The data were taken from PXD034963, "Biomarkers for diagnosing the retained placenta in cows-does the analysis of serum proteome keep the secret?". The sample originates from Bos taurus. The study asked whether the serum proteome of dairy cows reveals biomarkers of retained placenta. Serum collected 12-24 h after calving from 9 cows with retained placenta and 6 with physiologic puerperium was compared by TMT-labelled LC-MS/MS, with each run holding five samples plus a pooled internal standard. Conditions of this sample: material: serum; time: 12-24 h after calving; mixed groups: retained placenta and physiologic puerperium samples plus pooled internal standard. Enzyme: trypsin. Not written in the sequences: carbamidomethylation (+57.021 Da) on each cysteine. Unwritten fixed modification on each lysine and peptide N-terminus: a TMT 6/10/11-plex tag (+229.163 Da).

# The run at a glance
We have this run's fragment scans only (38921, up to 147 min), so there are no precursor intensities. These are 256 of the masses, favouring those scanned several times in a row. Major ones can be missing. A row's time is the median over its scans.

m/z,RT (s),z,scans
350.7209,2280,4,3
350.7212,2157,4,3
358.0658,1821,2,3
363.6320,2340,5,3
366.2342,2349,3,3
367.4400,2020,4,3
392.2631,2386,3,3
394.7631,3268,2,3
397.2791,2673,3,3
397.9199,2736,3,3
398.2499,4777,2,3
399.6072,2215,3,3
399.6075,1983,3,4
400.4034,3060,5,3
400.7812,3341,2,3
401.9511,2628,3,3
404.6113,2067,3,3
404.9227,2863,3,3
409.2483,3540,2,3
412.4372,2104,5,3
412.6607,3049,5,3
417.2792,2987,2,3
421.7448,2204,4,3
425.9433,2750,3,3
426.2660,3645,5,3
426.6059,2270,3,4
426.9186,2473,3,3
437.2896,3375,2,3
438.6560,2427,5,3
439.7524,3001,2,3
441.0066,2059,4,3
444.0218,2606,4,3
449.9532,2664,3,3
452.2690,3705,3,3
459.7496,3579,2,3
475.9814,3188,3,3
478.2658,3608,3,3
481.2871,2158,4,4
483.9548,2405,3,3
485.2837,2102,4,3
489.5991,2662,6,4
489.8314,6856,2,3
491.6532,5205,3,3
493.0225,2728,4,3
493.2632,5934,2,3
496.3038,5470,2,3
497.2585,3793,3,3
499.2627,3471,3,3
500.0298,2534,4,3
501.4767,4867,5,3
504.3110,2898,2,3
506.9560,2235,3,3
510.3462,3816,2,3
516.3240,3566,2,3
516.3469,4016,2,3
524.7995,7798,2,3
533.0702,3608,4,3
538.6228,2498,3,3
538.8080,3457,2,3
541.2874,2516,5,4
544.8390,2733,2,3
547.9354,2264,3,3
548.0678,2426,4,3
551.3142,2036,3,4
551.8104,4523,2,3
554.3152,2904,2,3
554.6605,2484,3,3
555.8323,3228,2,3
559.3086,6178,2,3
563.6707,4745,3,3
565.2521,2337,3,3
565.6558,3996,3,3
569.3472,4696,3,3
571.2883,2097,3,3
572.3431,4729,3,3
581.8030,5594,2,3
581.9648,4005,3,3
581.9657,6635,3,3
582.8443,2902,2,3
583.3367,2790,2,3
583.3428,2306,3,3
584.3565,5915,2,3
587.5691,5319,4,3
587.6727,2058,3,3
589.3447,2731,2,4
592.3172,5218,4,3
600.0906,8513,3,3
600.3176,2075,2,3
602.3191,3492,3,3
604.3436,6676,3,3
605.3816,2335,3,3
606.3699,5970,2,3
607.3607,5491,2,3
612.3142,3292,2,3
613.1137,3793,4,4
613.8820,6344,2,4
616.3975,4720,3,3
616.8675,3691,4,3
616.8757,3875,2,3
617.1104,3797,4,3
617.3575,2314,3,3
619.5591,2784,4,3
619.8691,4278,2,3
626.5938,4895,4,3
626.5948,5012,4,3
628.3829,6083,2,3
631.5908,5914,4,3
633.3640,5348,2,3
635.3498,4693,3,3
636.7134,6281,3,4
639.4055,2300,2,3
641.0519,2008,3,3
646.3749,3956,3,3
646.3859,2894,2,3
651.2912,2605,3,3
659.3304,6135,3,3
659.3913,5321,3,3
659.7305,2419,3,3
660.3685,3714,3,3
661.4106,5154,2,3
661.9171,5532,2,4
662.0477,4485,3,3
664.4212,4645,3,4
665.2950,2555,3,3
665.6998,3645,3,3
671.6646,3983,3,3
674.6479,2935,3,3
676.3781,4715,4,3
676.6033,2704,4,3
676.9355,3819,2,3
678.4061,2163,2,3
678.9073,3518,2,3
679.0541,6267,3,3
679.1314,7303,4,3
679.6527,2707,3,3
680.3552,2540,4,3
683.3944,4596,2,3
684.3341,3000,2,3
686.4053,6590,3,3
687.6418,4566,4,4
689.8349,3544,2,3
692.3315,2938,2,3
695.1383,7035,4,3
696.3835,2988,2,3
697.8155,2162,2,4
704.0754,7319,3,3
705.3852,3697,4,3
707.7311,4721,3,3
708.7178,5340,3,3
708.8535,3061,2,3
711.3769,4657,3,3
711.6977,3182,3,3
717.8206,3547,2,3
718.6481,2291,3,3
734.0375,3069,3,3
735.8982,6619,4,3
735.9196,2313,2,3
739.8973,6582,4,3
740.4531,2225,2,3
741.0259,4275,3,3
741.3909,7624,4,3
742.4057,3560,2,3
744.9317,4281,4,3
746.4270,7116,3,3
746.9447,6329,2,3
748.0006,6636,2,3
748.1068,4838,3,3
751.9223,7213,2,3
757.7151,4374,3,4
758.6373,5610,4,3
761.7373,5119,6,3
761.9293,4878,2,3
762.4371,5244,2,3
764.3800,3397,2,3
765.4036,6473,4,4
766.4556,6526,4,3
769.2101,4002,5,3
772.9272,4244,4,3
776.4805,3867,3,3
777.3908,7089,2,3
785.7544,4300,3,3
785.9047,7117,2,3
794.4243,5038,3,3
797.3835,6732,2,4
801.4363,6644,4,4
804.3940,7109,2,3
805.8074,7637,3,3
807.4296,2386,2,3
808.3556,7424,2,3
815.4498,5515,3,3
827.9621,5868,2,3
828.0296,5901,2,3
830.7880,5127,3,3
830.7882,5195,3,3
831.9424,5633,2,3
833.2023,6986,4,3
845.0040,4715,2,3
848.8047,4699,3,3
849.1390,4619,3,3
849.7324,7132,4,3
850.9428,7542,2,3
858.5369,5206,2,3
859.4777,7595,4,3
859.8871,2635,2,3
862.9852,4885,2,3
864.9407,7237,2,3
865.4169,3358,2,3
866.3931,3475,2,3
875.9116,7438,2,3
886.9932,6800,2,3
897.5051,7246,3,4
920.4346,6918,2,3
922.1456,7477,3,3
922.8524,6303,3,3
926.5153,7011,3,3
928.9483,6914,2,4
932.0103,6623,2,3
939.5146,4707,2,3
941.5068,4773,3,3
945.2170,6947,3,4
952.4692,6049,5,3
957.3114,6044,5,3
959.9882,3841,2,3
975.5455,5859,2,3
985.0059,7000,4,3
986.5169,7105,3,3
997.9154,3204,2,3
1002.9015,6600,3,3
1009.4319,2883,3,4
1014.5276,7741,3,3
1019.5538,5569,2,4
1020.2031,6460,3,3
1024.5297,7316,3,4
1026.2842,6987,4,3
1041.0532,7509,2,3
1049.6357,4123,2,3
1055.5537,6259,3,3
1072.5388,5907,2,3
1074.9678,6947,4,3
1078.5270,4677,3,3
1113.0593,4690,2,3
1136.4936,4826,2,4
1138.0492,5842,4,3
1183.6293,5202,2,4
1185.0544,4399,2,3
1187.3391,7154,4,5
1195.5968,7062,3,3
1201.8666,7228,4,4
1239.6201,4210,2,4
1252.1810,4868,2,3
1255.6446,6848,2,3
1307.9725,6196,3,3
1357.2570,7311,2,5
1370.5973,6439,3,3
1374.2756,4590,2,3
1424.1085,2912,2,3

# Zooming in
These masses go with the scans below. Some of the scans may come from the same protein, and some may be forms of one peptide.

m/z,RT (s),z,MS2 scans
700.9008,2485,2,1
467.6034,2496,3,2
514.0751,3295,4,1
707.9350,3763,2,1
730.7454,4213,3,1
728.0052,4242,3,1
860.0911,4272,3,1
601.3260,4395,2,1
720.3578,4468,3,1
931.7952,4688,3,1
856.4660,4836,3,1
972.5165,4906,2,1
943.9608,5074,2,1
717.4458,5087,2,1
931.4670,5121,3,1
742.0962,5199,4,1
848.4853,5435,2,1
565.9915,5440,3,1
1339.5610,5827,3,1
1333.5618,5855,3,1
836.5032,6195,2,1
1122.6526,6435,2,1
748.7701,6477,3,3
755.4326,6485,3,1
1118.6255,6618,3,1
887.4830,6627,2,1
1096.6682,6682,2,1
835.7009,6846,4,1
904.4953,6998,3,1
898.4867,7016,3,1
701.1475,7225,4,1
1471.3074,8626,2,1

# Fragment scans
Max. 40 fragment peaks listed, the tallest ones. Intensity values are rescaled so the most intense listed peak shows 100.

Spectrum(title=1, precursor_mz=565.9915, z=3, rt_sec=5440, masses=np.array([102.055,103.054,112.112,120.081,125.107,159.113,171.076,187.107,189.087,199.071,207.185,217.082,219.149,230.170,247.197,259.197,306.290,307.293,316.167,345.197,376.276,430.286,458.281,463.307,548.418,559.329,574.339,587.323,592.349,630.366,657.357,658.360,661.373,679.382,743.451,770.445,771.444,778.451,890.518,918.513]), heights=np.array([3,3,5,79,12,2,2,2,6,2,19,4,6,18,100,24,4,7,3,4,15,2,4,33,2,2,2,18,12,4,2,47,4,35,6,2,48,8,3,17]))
Proposed sequence: DIEALFVSESK
Conf.: 99%
Also possible: n/a
Peak labels: 376.276 y1, 463.307 y2, 592.349 y3, 679.382 y4, 778.451 y5, 345.197 b1, 458.281 b2, 587.323 b3, 658.360 b4, 771.444 b5, 918.513 b6, 574.339 y3-H2O, 661.373 y4-H2O, 430.286 a2, 559.329 a3, 630.366 a4, 743.451 a5, 890.518 a6, 159.113 internal-VS-CO, 187.107 internal-VS, 189.087 internal-SE-CO, 199.071 internal-SE-H2O, 217.082 internal-SE, 102.055 imm E, 120.081 imm F, 230.170 tag ion

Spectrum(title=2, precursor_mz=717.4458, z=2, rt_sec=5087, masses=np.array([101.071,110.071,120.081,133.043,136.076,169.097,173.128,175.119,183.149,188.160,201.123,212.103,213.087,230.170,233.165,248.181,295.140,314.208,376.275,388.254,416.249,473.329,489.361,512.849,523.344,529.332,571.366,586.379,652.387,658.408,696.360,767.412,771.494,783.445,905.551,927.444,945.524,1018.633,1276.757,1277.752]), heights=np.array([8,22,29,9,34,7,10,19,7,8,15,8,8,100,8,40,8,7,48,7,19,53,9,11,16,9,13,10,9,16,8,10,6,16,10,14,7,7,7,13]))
Proposed sequence: WISTVELK
Conf.: 98%
Also possible: n/a
Peak labels: 376.275 y1, 489.361 y2, 905.551 y6, 1018.633 y7, 416.249 b1, 529.332 b2, 945.524 b6, 388.254 a1, 230.170 tag ion

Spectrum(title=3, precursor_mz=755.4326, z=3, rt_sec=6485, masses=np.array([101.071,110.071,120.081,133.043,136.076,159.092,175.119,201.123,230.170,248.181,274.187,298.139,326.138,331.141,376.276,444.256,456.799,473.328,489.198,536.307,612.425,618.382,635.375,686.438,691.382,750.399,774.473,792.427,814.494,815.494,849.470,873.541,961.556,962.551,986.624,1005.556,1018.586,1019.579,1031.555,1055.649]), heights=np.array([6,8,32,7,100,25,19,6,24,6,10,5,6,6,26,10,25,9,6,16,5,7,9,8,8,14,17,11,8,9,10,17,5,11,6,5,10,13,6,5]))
Proposed sequence: FIQVGVISWGVVDVCK
Conf.: 99%
Also possible: n/a
Peak labels: 376.276 y1, 536.307 y2, 635.375 y3, 750.399 y4, 849.470 y5, 1005.556 y7, 618.382 b3, 774.473 b5, 873.541 b6, 986.624 b7, 1055.649 b8-H2O, 331.141 internal-SWG, 101.071 imm Q, 120.081 imm F, 133.043 imm C(cam), 159.092 imm W, 230.170 tag ion

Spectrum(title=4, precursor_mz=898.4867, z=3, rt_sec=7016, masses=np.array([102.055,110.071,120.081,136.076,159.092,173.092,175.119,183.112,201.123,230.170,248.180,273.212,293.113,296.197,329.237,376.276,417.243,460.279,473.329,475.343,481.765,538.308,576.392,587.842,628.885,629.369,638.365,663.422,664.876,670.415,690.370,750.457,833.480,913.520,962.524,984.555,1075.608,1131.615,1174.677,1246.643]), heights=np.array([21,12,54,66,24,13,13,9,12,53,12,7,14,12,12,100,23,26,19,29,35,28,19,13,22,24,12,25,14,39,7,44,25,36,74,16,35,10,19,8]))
Proposed sequence: VMPLYELVTATDFAYSSTVK
Conf.: 99%
Also possible: n/a
Peak labels: 376.276 y1, 475.343 y2, 576.392 y3, 663.422 y4, 750.457 y5, 913.520 y6, 984.555 y7, 1131.615 y8, 1246.643 y9, 329.237 b1, 460.279 b2, 670.415 b4, 833.480 b5, 962.524 b6, 1075.608 b7, 1174.677 b8, 173.092 internal-TA, 183.112 internal-VT-H2O, 201.123 internal-VT, 293.113 internal-YE, 102.055 imm E, 120.081 imm F, 136.076 imm Y, 230.170 tag ion

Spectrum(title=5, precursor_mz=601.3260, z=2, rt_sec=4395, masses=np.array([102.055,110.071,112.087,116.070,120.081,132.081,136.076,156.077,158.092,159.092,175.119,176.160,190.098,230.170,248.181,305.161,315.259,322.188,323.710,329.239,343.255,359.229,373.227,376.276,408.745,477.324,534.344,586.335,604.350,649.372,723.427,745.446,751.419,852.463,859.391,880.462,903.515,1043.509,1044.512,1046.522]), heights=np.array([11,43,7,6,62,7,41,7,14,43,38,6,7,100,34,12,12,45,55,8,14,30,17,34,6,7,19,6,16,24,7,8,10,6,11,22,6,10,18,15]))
Proposed sequence: ISSSFEFR
Conf.: 99%
Also possible: n/a
Peak labels: 175.119 y1, 322.188 y2, 859.391 y7, 343.255 b1, 604.350 b4, 751.419 b5, 880.462 b6, 158.092 y1-NH3, 305.161 y2-NH3, 586.335 b4-H2O, 315.259 a1, 723.427 a5, 852.463 a6, 102.055 imm E, 112.087 imm R-NH3, 120.081 imm F, 230.170 tag ion

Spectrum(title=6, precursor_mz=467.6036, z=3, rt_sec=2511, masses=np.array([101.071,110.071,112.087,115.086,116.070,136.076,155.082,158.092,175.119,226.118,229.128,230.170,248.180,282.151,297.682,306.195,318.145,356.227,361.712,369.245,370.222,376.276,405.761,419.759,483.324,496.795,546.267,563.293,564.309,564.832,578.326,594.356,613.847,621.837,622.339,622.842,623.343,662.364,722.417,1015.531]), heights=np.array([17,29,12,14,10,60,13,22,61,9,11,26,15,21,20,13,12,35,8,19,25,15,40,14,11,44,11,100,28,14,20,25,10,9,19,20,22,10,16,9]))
Proposed sequence: RPQQVPGYAR
Conf.: 99%
Also possible: n/a
Peak labels: 175.119 y1, 563.293 y5, 282.151 y5^2, 662.364 y6, 1015.531 y9, 483.324 b2, 306.195 b3^2, 370.222 b4^2, 419.759 b5^2, 496.795 b7^2, 578.326 b8^2, 613.847 b9^2, 158.092 y1-NH3, 229.128 y2-NH3, 546.267 y5-NH3, 594.356 b3-NH3, 297.682 b3-NH3^2, 722.417 b4-NH3, 361.712 b4-NH3^2, 155.082 internal-PG, 226.118 internal-PQ, 318.145 internal-PGY, 101.071 imm Q, 112.087 imm R-NH3, 136.076 imm Y, 230.170 tag ion

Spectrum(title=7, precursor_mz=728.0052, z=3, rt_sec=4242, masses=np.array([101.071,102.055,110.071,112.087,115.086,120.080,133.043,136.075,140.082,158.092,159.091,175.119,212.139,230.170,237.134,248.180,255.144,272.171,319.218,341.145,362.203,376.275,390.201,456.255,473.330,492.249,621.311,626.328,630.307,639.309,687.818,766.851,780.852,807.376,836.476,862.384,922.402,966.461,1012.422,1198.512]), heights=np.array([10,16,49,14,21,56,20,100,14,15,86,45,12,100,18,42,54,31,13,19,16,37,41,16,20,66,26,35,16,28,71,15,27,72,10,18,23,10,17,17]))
Proposed sequence: CPRPQDFEN(deam)GEYWPR as its M+1 isotope
Conf.: 90%
Also possible: n/a
Peak labels: 175.119 y1, 272.171 y2, 621.311 y4, 807.376 y6, 922.402 y7, 1198.512 y9, 390.201 b1, 492.249 b6^2, 630.307 b8^2, 687.818 b9^2, 780.852 b11^2, 862.384 b12^2, 158.092 y1-NH3, 255.144 y2-NH3, 626.328 b3-NH3, 966.461 b6-NH3, 362.203 a1, 341.145 internal-PQD, 101.071 imm Q, 102.055 imm E, 112.087 imm R-NH3, 120.080 imm F, 133.043 imm C(cam), 136.075 imm Y, 159.091 imm W, 230.170 tag ion

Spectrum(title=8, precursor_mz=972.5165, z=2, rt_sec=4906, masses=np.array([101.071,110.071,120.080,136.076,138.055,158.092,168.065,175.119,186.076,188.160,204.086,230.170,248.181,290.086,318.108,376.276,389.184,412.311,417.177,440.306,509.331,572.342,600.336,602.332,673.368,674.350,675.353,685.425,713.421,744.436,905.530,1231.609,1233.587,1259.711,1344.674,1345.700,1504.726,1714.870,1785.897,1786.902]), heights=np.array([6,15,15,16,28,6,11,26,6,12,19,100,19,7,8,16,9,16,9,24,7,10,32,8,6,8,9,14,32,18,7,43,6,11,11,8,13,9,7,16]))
Proposed sequence: PICLPCTEGSIQALR
Conf.: 90%
Also possible: n/a
Peak labels: 175.119 y1, 744.436 y7, 1231.609 y11, 1504.726 y13, 440.306 b2, 600.336 b3, 713.421 b4, 158.092 y1-NH3, 412.311 a2, 572.342 a3, 685.425 a4, 101.071 imm Q, 230.170 tag ion

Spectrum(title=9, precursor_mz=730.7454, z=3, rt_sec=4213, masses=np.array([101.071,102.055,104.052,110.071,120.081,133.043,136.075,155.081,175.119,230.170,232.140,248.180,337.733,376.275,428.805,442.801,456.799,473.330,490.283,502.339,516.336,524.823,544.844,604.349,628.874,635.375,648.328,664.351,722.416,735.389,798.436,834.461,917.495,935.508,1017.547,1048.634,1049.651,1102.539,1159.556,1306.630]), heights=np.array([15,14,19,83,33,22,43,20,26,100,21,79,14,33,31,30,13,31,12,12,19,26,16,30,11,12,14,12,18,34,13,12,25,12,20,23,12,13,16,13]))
Proposed sequence: KSPIFGPEEVTSVEGR
Conf.: 99%
Also possible: n/a
Peak labels: 175.119 y1, 232.140 y2, 648.328 y6, 1102.539 y10, 1159.556 y11, 1306.630 y12, 337.733 b2^2, 442.801 b4^2, 516.336 b5^2, 544.844 b6^2, 722.416 b9^2, 102.055 imm E, 120.081 imm F, 230.170 tag ion

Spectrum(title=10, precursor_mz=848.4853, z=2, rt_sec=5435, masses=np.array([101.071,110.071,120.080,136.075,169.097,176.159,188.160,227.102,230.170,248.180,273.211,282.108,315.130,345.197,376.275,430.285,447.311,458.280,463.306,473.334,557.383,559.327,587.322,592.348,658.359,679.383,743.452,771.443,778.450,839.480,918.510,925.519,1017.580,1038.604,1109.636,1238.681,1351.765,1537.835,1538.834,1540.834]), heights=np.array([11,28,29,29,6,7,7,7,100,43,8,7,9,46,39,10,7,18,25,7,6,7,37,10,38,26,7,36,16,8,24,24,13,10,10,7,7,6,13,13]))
Same neutral mass as scan 1, in a different charge state and at about the same time. Shared peaks include scan 1's b4, b5, b6, y1, y2, y3, y4 and y5.
Proposed sequence: DIEALFVSESK
Conf.: 99%
Also possible: n/a
Peak labels: 376.275 y1, 463.306 y2, 592.348 y3, 679.383 y4, 778.450 y5, 925.519 y6, 1038.604 y7, 1109.636 y8, 1238.681 y9, 1351.765 y10, 345.197 b1, 458.280 b2, 587.322 b3, 658.359 b4, 771.443 b5, 918.510 b6, 1017.580 b7, 430.285 a2, 559.327 a3, 743.452 a5, 839.480 precursor-H2O^2, 120.080 imm F, 230.170 tag ion

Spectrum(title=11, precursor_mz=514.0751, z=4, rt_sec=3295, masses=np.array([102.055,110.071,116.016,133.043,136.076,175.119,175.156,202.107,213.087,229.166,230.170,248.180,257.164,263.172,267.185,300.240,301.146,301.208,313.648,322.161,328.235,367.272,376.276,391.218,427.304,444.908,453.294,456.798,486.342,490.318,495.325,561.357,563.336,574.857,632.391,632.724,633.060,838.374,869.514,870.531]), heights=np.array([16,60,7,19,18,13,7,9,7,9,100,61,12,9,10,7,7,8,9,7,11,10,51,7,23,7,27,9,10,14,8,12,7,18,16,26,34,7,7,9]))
Proposed sequence: AVYIKN(deam)GDKK
Conf.: 98%
Also possible: n/a
Peak labels: 376.276 y1, 367.272 y2^2, 453.294 y4^2, 301.208 b1, 563.336 b3, 574.857 b6^2, 136.076 imm Y, 230.170 tag ion

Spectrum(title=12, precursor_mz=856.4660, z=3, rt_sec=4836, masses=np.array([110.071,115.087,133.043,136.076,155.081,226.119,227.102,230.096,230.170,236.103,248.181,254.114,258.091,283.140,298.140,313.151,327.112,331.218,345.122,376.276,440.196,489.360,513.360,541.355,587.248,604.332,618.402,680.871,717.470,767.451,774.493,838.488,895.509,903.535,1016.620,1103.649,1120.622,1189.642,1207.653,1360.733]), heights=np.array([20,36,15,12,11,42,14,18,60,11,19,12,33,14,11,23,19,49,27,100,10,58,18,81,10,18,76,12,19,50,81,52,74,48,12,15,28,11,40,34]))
Proposed sequence: TPLPEAGPQSPCSLEGVEIK
Conf.: 99%
Also possible: n/a
Peak labels: 376.276 y1, 489.360 y2, 618.402 y3, 717.470 y4, 774.493 y5, 903.535 y6, 1016.620 y7, 1103.649 y8, 1360.733 y10, 680.871 y10^2, 331.218 b1, 541.355 b3, 767.451 b5, 838.488 b6, 895.509 b7, 1120.622 b9, 1207.653 b10, 1189.642 b10-H2O, 513.360 a3, 155.081 internal-GP, 226.119 internal-PQ, 227.102 internal-PE, 230.096 internal-PC-CO, 258.091 internal-PC, 283.140 internal-GPQ, 298.140 internal-PEA, 313.151 internal-PQS, 327.112 internal-SPC-H2O, 345.122 internal-SPC, 587.248 internal-PCSLE, 133.043 imm C(cam), 230.170 tag ion

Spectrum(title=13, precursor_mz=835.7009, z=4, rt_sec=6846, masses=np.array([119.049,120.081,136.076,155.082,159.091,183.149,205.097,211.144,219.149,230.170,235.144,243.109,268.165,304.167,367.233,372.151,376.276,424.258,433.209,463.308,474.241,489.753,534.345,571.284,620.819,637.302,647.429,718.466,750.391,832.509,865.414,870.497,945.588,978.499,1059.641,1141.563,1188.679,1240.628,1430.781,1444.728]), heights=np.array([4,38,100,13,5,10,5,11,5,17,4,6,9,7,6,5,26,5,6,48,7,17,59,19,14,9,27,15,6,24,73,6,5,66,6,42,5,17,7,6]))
Proposed sequence: EDYLDIYVFGVGPLVNQENINALASK
Conf.: 99%
Also possible: n/a
Peak labels: 376.276 y1, 463.308 y2, 534.345 y3, 647.429 y4, 718.466 y5, 832.509 y6, 945.588 y7, 1059.641 y8, 1188.679 y9, 1430.781 y11, 870.497 y14^2, 474.241 b2, 637.302 b3, 750.391 b4, 865.414 b5, 978.499 b6, 1141.563 b7, 1240.628 b8, 1444.728 b10, 155.082 internal-GP, 183.149 internal-PL-CO, 205.097 internal-FG, 211.144 internal-PL, 243.109 internal-NQ, 268.165 internal-GPL, 304.167 internal-VFG, 367.233 internal-VGPL, 372.151 internal-NQE, 424.258 internal-PLVN, 120.081 imm F, 136.076 imm Y, 230.170 tag ion

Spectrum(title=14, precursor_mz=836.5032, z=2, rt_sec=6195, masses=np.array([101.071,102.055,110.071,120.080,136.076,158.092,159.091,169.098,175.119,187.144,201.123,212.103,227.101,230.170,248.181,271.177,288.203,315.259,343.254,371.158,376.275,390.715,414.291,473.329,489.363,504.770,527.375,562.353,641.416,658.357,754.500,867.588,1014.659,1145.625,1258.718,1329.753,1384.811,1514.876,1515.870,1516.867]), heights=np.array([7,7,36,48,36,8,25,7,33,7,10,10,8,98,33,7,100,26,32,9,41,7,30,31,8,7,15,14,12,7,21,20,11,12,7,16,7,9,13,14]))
Proposed sequence: IALGGLLFPASDLR
Conf.: 99%
Also possible: n/a
Peak labels: 175.119 y1, 288.203 y2, 658.357 y6, 1145.625 y11, 1258.718 y12, 1329.753 y13, 343.254 b1, 414.291 b2, 527.375 b3, 641.416 b5, 754.500 b6, 867.588 b7, 1014.659 b8, 1384.811 b12, 158.092 y1-NH3, 271.177 y2-NH3, 315.259 a1, 169.098 internal-PA, 371.158 internal-PASD, 120.080 imm F, 230.170 tag ion

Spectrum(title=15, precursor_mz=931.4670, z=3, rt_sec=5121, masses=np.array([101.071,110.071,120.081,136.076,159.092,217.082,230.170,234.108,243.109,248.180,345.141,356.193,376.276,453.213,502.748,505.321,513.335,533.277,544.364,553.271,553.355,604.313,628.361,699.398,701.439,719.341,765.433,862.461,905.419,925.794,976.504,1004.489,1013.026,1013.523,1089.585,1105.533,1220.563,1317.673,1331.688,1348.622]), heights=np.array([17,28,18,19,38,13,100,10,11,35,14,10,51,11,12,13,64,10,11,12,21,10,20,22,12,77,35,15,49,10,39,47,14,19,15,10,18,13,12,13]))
Proposed sequence: SSEADWVTDQLNQINYADHK
Conf.: 99%
Also possible: n/a
Peak labels: 376.276 y1, 513.335 y2, 628.361 y3, 699.398 y4, 862.461 y5, 976.504 y6, 1089.585 y7, 1331.688 y9, 533.277 b3, 604.313 b4, 719.341 b5, 905.419 b6, 1004.489 b7, 1105.533 b8, 1220.563 b9, 1348.622 b10, 925.794 precursor-NH3^3, 217.082 internal-SE, 243.109 internal-NQ, 345.141 internal-TDQ, 356.193 internal-QLN, 101.071 imm Q, 110.071 imm H, 136.076 imm Y, 159.092 imm W, 230.170 tag ion

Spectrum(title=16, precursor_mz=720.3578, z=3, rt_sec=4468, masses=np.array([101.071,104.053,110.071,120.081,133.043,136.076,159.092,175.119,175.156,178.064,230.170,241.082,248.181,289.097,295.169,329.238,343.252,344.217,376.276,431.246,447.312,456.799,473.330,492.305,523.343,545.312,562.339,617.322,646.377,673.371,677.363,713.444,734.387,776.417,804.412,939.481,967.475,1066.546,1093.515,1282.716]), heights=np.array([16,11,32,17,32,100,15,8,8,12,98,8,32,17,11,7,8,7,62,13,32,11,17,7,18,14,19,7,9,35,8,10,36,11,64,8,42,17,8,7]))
Proposed sequence: LSDAGMYVCQAGDDAK
Conf.: 99%
Also possible: n/a
Peak labels: 376.276 y1, 447.312 y2, 562.339 y3, 677.363 y4, 734.387 y5, 1093.515 y8, 343.252 b1, 545.312 b3, 673.371 b5, 804.412 b6, 967.475 b7, 1066.546 b8, 776.417 a6, 939.481 a7, 289.097 internal-CQ, 101.071 imm Q, 104.053 imm M, 133.043 imm C(cam), 136.076 imm Y, 230.170 tag ion

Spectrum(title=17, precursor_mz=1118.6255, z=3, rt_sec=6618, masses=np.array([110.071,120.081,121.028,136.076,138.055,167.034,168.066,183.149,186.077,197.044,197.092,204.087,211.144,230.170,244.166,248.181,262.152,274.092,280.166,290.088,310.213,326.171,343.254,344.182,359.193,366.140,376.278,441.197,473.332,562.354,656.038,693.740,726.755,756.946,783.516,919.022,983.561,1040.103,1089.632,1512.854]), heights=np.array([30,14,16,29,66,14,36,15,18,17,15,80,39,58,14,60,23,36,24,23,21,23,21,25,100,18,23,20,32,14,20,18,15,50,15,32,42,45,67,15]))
Proposed sequence: none found

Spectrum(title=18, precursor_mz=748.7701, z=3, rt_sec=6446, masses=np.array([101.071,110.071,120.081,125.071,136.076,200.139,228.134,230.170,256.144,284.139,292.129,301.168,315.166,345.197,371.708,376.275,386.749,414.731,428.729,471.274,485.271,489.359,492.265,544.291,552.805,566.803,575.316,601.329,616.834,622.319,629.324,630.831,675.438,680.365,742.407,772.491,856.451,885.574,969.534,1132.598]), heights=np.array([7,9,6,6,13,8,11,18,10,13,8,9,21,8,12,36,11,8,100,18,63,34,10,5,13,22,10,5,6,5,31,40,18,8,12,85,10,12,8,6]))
Proposed sequence: DFHINLYQVLPWLK
Conf.: 99%
Also possible: n/a
Peak labels: 376.275 y1, 489.359 y2, 675.438 y3, 772.491 y4, 386.749 y4^2, 885.574 y5, 345.197 b1, 492.265 b2, 629.324 b3, 315.166 b3^2, 742.407 b4, 371.708 b4^2, 856.451 b5, 428.729 b5^2, 969.534 b6, 485.271 b6^2, 1132.598 b7, 566.803 b7^2, 630.831 b8^2, 680.365 b9^2, 622.319 b8-NH3^2, 601.329 a3, 200.139 internal-IN-CO, 228.134 internal-IN, 256.144 internal-PW-CO, 284.139 internal-PW, 292.129 internal-YQ, 101.071 imm Q, 110.071 imm H, 120.081 imm F, 136.076 imm Y, 230.170 tag ion

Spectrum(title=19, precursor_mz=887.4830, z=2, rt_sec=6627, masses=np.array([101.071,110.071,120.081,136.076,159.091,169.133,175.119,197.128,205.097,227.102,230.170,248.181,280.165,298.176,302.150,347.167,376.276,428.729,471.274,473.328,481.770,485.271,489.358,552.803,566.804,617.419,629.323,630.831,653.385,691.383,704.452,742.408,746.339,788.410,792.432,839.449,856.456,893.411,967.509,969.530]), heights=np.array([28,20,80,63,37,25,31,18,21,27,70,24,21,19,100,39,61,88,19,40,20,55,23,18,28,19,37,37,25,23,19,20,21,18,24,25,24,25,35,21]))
Relative to scan 18, this peptide measures about 470.34 Da lighter. The peaks in common include that scan's b3, b4, b5, b6, b6^2, b7^2 and b8^2. Shifted by that mass: that scan's y3 to 205.097 (y1 here), y4 to 302.150 (y2 here).
Proposed sequence: DFHINLYQVLPW
Conf.: 99%
Also possible: n/a
Peak labels: 205.097 y1, 302.150 y2, 629.323 b3, 742.408 b4, 856.456 b5, 969.530 b6, 485.271 b6^2, 566.804 b7^2, 630.831 b8^2, 101.071 imm Q, 110.071 imm H, 120.081 imm F, 136.076 imm Y, 159.091 imm W, 230.170 tag ion

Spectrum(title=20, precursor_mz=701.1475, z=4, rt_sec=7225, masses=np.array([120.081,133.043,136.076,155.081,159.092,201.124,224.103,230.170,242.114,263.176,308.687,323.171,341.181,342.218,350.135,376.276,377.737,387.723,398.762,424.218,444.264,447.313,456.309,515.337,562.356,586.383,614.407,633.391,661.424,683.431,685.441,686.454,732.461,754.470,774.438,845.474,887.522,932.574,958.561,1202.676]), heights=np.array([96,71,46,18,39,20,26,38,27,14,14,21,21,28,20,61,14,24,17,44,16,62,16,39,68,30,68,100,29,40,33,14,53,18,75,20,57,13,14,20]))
Proposed sequence: VN(deam)TIPGFDGVVKDADEAVRIAR
Conf.: 30%
Also possible: AHGKHM(ox)ASSRNTSISTVSVK, probability 20%; VNTIPGFDGVVKDADEAVRIAR as its M+1 isotope, probability 10%
Peak labels under the best match: 515.337 y4, 614.407 y5, 685.441 y6, 444.264 b2, 342.218 y3-NH3, 120.081 imm F, 230.170 tag ion

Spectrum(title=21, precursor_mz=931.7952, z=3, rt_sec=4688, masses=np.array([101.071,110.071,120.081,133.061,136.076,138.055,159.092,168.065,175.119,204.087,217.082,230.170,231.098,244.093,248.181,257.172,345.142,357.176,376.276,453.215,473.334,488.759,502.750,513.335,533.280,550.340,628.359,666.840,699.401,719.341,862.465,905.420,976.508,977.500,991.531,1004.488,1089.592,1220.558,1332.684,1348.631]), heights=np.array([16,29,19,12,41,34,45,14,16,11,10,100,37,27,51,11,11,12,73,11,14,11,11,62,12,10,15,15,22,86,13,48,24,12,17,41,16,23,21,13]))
Relative to scan 15, this peptide measures about 0.98 Da heavier. Recurring here: that scan's b10, y1, y2, y3, y4, y5, y6 and y7. Shifted by that mass: that scan's y9 to 1332.684.
Proposed sequence: SSEADWVTDQLN(deam)QINYADHK
Conf.: 75%
Also possible: SSEADWVTDQLNQ(deam)INYADHK, probability 20%
Peak labels under the best match: 376.276 y1, 513.335 y2, 257.172 y2^2, 628.359 y3, 699.401 y4, 862.465 y5, 976.508 y6, 488.759 y6^2, 1089.592 y7, 1332.684 y9, 666.840 y9^2, 533.280 b3, 719.341 b5, 905.420 b6, 1004.488 b7, 1220.558 b9, 1348.631 b10, 217.082 internal-SE, 244.093 internal-DQ, 345.142 internal-TDQ, 357.176 internal-DQL, 101.071 imm Q, 110.071 imm H, 136.076 imm Y, 159.092 imm W, 230.170 tag ion

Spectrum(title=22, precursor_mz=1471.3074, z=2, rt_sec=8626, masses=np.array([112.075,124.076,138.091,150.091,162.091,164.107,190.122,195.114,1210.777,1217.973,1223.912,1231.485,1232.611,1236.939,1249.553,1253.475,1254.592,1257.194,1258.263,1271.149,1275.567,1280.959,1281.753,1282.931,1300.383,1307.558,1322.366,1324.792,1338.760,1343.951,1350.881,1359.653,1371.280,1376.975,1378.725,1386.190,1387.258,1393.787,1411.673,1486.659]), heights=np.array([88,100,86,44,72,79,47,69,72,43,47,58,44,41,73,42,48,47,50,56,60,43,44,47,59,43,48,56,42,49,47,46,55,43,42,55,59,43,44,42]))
Proposed sequence: not identified

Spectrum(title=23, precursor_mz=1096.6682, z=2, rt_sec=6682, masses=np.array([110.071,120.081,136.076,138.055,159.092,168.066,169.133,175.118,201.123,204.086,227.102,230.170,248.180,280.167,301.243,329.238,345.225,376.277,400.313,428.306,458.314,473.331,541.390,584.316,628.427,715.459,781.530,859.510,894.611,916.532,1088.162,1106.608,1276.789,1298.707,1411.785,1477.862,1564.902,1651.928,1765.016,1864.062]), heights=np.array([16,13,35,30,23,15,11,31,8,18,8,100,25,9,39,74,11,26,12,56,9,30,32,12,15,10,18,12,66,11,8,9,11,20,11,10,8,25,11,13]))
Proposed sequence: VVLSSGSGPGLDLPLILGLR
Conf.: 99%
Also possible: n/a
Peak labels: 175.118 y1, 345.225 y3, 458.314 y4, 781.530 y7, 894.611 y8, 1276.789 y12, 1477.862 y15, 1564.902 y16, 1651.928 y17, 1765.016 y18, 1864.062 y19, 329.238 b1, 428.306 b2, 541.390 b3, 628.427 b4, 715.459 b5, 859.510 b7, 916.532 b8, 1298.707 b12, 1411.785 b13, 301.243 a1, 400.313 a2, 1088.162 precursor-NH3^2, 201.123 internal-LS, 230.170 tag ion

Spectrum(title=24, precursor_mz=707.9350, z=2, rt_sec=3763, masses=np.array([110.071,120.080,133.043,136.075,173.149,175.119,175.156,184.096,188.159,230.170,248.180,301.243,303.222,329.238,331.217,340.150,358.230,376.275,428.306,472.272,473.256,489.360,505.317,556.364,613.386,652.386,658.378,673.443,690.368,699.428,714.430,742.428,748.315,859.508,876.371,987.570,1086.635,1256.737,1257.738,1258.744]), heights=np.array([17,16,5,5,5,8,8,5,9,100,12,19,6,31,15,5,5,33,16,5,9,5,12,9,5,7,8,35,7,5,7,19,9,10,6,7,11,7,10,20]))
Proposed sequence: VVQGEPSLK
Conf.: 99%
Also possible: n/a
Peak labels: 376.275 y1, 489.360 y2, 673.443 y4, 859.508 y6, 987.570 y7, 1086.635 y8, 329.238 b1, 428.306 b2, 556.364 b3, 613.386 b4, 742.428 b5, 301.243 a1, 714.430 a5, 699.428 precursor-NH3^2, 230.170 tag ion

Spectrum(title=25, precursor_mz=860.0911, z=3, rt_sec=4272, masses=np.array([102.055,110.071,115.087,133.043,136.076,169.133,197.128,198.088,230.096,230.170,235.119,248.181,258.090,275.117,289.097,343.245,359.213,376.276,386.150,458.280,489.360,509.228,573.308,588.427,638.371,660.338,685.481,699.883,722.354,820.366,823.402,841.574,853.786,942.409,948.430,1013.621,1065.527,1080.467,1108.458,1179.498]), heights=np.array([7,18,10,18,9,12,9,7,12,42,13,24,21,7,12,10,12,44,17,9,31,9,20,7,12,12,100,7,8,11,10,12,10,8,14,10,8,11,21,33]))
Proposed sequence: EVDSCQCAPCQGN(deam)GVPVLK as its M+1 isotope
Conf.: 90%
Also possible: n/a
Peak labels: 376.276 y1, 489.360 y2, 588.427 y3, 685.481 y4, 343.245 y4^2, 841.574 y6, 1013.621 y8, 699.883 y11^2, 359.213 b1, 458.280 b2, 573.308 b3, 660.338 b4, 820.366 b5, 948.430 b6, 1108.458 b7, 1179.498 b8, 1080.467 a7, 169.133 internal-VP-CO, 197.128 internal-VP, 230.096 internal-PC-CO, 258.090 internal-PC, 289.097 internal-CQ, 386.150 internal-PCQ, 102.055 imm E, 133.043 imm C(cam), 230.170 tag ion

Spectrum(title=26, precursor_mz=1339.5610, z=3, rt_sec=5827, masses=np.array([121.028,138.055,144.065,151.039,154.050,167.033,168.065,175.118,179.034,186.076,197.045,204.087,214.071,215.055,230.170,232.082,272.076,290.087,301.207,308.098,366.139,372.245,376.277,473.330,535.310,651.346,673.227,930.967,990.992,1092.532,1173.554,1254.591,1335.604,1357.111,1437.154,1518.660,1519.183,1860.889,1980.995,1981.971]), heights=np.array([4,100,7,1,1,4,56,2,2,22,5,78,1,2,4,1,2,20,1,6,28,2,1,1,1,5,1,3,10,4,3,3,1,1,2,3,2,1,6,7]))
Proposed sequence: AAYYN(HexNAc4Hex5NeuGc2)LSDEISFR as its M+2 isotope
Conf.: 90%
Also possible: n/a
Peak labels: 175.118 y1, 651.346 y5, 301.207 b1, 372.245 b2, 535.310 b3, 138.055 oxonium HexNAc fragment, 144.065 oxonium HexNAc fragment, 168.065 oxonium HexNAc-2H2O, 186.076 oxonium HexNAc-H2O, 204.087 oxonium HexNAc, 290.087 oxonium NeuGc-H2O, 308.098 oxonium NeuGc, 366.139 oxonium HexHexNAc, 990.992 Y1^2, 1092.532 Y2^2, 1173.554 Y3^2, 1254.591 Y4^2, 1335.604 Y5^2, 230.170 tag ion

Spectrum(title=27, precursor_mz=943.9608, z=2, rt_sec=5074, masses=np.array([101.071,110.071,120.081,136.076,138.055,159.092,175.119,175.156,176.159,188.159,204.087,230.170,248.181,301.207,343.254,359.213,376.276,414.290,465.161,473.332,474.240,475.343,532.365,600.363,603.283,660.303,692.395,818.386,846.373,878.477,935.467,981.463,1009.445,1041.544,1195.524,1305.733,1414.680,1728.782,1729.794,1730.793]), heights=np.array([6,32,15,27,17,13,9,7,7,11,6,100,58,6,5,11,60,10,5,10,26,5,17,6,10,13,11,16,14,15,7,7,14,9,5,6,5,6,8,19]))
Proposed sequence: EDEGWYWCGVK
Conf.: 99%
Also possible: n/a
Peak labels: 376.276 y1, 475.343 y2, 532.365 y3, 692.395 y4, 878.477 y5, 1041.544 y6, 359.213 b1, 474.240 b2, 603.283 b3, 660.303 b4, 1009.445 b6, 1195.524 b7, 136.076 imm Y, 159.092 imm W, 230.170 tag ion

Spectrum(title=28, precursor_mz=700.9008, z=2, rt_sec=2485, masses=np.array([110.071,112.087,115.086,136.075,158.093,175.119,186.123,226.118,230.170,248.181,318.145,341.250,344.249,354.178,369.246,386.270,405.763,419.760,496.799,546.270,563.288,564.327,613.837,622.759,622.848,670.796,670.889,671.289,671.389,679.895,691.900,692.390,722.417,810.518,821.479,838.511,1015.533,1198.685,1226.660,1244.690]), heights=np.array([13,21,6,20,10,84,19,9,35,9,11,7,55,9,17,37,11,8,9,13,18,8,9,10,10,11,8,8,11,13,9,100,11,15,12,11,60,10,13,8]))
Same neutral mass as scan 6, in a different charge state and at about the same time. Recurring here: that scan's b5^2, b7^2, b9^2, y1, y5 and y9.
Proposed sequence: RPQQVPGYAR
Conf.: 90%
Also possible: n/a
Peak labels: 175.119 y1, 563.288 y5, 1015.533 y9, 386.270 b1, 838.511 b5, 419.760 b5^2, 496.799 b7^2, 1226.660 b9, 613.837 b9^2, 158.093 y1-NH3, 546.270 y5-NH3, 722.417 b4-NH3, 821.479 b5-NH3, 810.518 a5, 1198.685 a9, 691.900 precursor-H2O^2, 692.390 precursor-NH3^2, 226.118 internal-PQ, 318.145 internal-PGY, 354.178 internal-PQQ, 112.087 imm R-NH3, 136.075 imm Y, 230.170 tag ion

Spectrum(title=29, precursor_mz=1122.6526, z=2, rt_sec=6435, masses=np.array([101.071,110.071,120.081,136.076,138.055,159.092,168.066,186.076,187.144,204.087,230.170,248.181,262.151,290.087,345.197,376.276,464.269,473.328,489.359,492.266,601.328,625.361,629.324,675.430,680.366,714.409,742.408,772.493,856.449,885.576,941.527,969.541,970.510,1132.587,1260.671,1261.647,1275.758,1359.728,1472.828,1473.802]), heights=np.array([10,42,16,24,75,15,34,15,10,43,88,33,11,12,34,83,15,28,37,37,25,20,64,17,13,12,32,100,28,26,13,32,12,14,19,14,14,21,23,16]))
The same neutral mass as scan 18, in a different charge state and at about the same time. Recurring here: that scan's b5, b6, b7, b9^2, y1, y2, y4 and y5.
Proposed sequence: DFHINLYQVLPWLK
Conf.: 99%
Also possible: n/a
Peak labels: 376.276 y1, 489.359 y2, 772.493 y4, 885.576 y5, 1275.758 y8, 345.197 b1, 492.266 b2, 629.324 b3, 742.408 b4, 856.449 b5, 969.541 b6, 1132.587 b7, 1260.671 b8, 1359.728 b9, 680.366 b9^2, 464.269 a2, 601.328 a3, 714.409 a4, 101.071 imm Q, 110.071 imm H, 120.081 imm F, 136.076 imm Y, 159.092 imm W, 230.170 tag ion

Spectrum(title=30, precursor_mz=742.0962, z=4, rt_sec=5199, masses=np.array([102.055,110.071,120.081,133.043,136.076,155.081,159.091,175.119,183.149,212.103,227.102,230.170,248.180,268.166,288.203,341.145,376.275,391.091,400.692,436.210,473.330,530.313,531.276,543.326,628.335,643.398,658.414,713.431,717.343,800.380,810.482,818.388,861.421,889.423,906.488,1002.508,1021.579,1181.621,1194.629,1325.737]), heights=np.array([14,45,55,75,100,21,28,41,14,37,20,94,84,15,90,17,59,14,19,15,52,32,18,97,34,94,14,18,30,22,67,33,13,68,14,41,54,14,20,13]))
Proposed sequence: WDGETAICDDGATYCPNPGIPLGTR
Conf.: 90%
Also possible: n/a
Peak labels: 175.119 y1, 543.326 y5, 713.431 y7, 810.482 y8, 1021.579 y10, 531.276 b2, 717.343 b4, 818.388 b5, 889.423 b6, 1002.508 b7, 800.380 b5-H2O, 268.166 internal-PGI, 391.091 internal-CDD, 102.055 imm E, 133.043 imm C(cam), 136.076 imm Y, 159.091 imm W, 230.170 tag ion

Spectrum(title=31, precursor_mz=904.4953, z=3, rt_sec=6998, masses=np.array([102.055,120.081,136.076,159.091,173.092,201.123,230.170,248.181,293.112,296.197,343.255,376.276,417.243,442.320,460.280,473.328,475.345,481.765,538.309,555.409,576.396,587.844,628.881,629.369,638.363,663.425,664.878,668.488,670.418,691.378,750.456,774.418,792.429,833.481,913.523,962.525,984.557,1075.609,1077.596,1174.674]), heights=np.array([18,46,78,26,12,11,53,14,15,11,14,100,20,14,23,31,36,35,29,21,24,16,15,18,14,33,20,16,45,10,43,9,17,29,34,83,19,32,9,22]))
Proposed sequence: VMP(ox)LYELVTATDFAYSSTVK as its M+2 isotope
Conf.: 70%
Also possible: VM(ox)PLYELVTATDFAYSSTVK as its M+2 isotope, probability 15%
Peak labels under the best match: 376.276 y1, 475.345 y2, 576.396 y3, 663.425 y4, 750.456 y5, 913.523 y6, 984.557 y7, 460.280 b2, 102.055 imm E, 120.081 imm F, 136.076 imm Y, 230.170 tag ion

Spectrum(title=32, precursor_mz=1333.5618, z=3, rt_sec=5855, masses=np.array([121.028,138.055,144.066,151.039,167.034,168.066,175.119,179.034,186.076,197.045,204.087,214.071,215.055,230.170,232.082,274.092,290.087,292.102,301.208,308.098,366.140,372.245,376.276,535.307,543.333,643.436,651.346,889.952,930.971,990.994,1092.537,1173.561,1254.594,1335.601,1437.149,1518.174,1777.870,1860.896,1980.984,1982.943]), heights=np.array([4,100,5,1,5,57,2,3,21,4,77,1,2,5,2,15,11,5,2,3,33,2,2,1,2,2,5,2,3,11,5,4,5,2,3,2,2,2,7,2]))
Proposed sequence: AAYYN(HexNAc4Hex5NeuAc1NeuGc1)LSDEISFR
Conf.: 90%
Also possible: n/a
Peak labels: 175.119 y1, 651.346 y5, 301.208 b1, 372.245 b2, 535.307 b3, 138.055 oxonium HexNAc fragment, 144.066 oxonium HexNAc fragment, 168.066 oxonium HexNAc-2H2O, 186.076 oxonium HexNAc-H2O, 204.087 oxonium HexNAc, 274.092 oxonium NeuAc-H2O, 290.087 oxonium NeuGc-H2O, 292.102 oxonium NeuAc, 308.098 oxonium NeuGc, 366.140 oxonium HexHexNAc, 990.994 Y1^2, 1092.537 Y2^2, 1173.561 Y3^2, 1254.594 Y4^2, 1335.601 Y5^2, 1980.984 Y1, 230.170 tag ion

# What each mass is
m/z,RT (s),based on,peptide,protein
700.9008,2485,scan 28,RPQQVPGYAR,CFB
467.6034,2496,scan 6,RPQQVPGYAR,CFB
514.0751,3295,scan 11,AVYIKN(deam)GDKK,CFB
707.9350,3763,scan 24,VVQGEPSLK,PIGR
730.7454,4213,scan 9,KSPIFGPEEVTSVEGR,PIGR
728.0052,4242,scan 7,CPRPQDFEN(deam)GEYWPR as its M+1 isotope,CFB
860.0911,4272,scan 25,EVDSCQCAPCQGN(deam)GVPVLK as its M+1 isotope,C8B
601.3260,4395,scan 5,ISSSFEFR,SHBG
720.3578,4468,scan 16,LSDAGMYVCQAGDDAK,PIGR
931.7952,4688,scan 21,SSEADWVTDQLN(deam)QINYADHK (site uncertain),CFB
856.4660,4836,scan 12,TPLPEAGPQSPCSLEGVEIK,CFB
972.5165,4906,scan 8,PICLPCTEGSIQALR,CFB
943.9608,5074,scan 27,EDEGWYWCGVK,PIGR
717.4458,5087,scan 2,WISTVELK,PIGR
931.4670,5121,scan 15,SSEADWVTDQLNQINYADHK,CFB
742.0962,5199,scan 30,WDGETAICDDGATYCPNPGIPLGTR,CFB
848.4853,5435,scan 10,DIEALFVSESK,CFB
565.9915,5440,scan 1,DIEALFVSESK,CFB
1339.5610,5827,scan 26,AAYYN(HexNAc4Hex5NeuGc2)LSDEISFR as its M+2 isotope,CFB
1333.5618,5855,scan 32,AAYYN(HexNAc4Hex5NeuAc1NeuGc1)LSDEISFR,CFB
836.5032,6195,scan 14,IALGGLLFPASDLR,SHBG
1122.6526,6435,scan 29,DFHINLYQVLPWLK,CFB
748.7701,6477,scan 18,DFHINLYQVLPWLK,CFB
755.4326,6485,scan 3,FIQVGVISWGVVDVCK,CFB
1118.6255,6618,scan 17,not assigned,-
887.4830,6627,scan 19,DFHINLYQVLPW,CFB
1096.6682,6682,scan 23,VVLSSGSGPGLDLPLILGLR,SHBG
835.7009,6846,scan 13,EDYLDIYVFGVGPLVNQENINALASK,CFB
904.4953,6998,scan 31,VMP(ox)LYELVTATDFAYSSTVK as its M+2 isotope (site uncertain),C8B
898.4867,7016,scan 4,VMPLYELVTATDFAYSSTVK,C8B
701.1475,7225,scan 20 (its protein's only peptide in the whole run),VN(deam)TIPGFDGVVKDADEAVRIAR (only a guess),"PCCA, if the peptide is right (rests on one peptide)"
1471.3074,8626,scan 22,not assigned,-

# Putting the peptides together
- Scans 1, 3, 6, 7, 8, 10, 11, 12, 13, 15, 18, 19, 21, 26, 28, 29, 30 and 32: 13 peptides of Complement factor B (CFB, P81187). These scans cover residues 26-45, 103-130, 151-175, 329-348, 420-445, 594-608, 627-637, 644-653 and 711-750 of its 761 residues.
- Scans 2, 9, 16, 24 and 27: 5 peptides of Polymeric immunoglobulin receptor (PIGR, P81265). These scans cover residues 19-34, 212-227, 448-464 and 536-546 of its 757 residues.
- Scans 4, 25 and 31: 2 peptides of Complement component C8 beta chain (C8B, A0AAA9TJ14). These scans cover residues 467-486 and 499-517 of its 590 residues.
- Scans 5, 14 and 23: 3 peptides of Sex hormone-binding globulin (SHBG, F6PWN7). These scans cover residues 92-99, 193-206 and 309-328 of its 425 residues.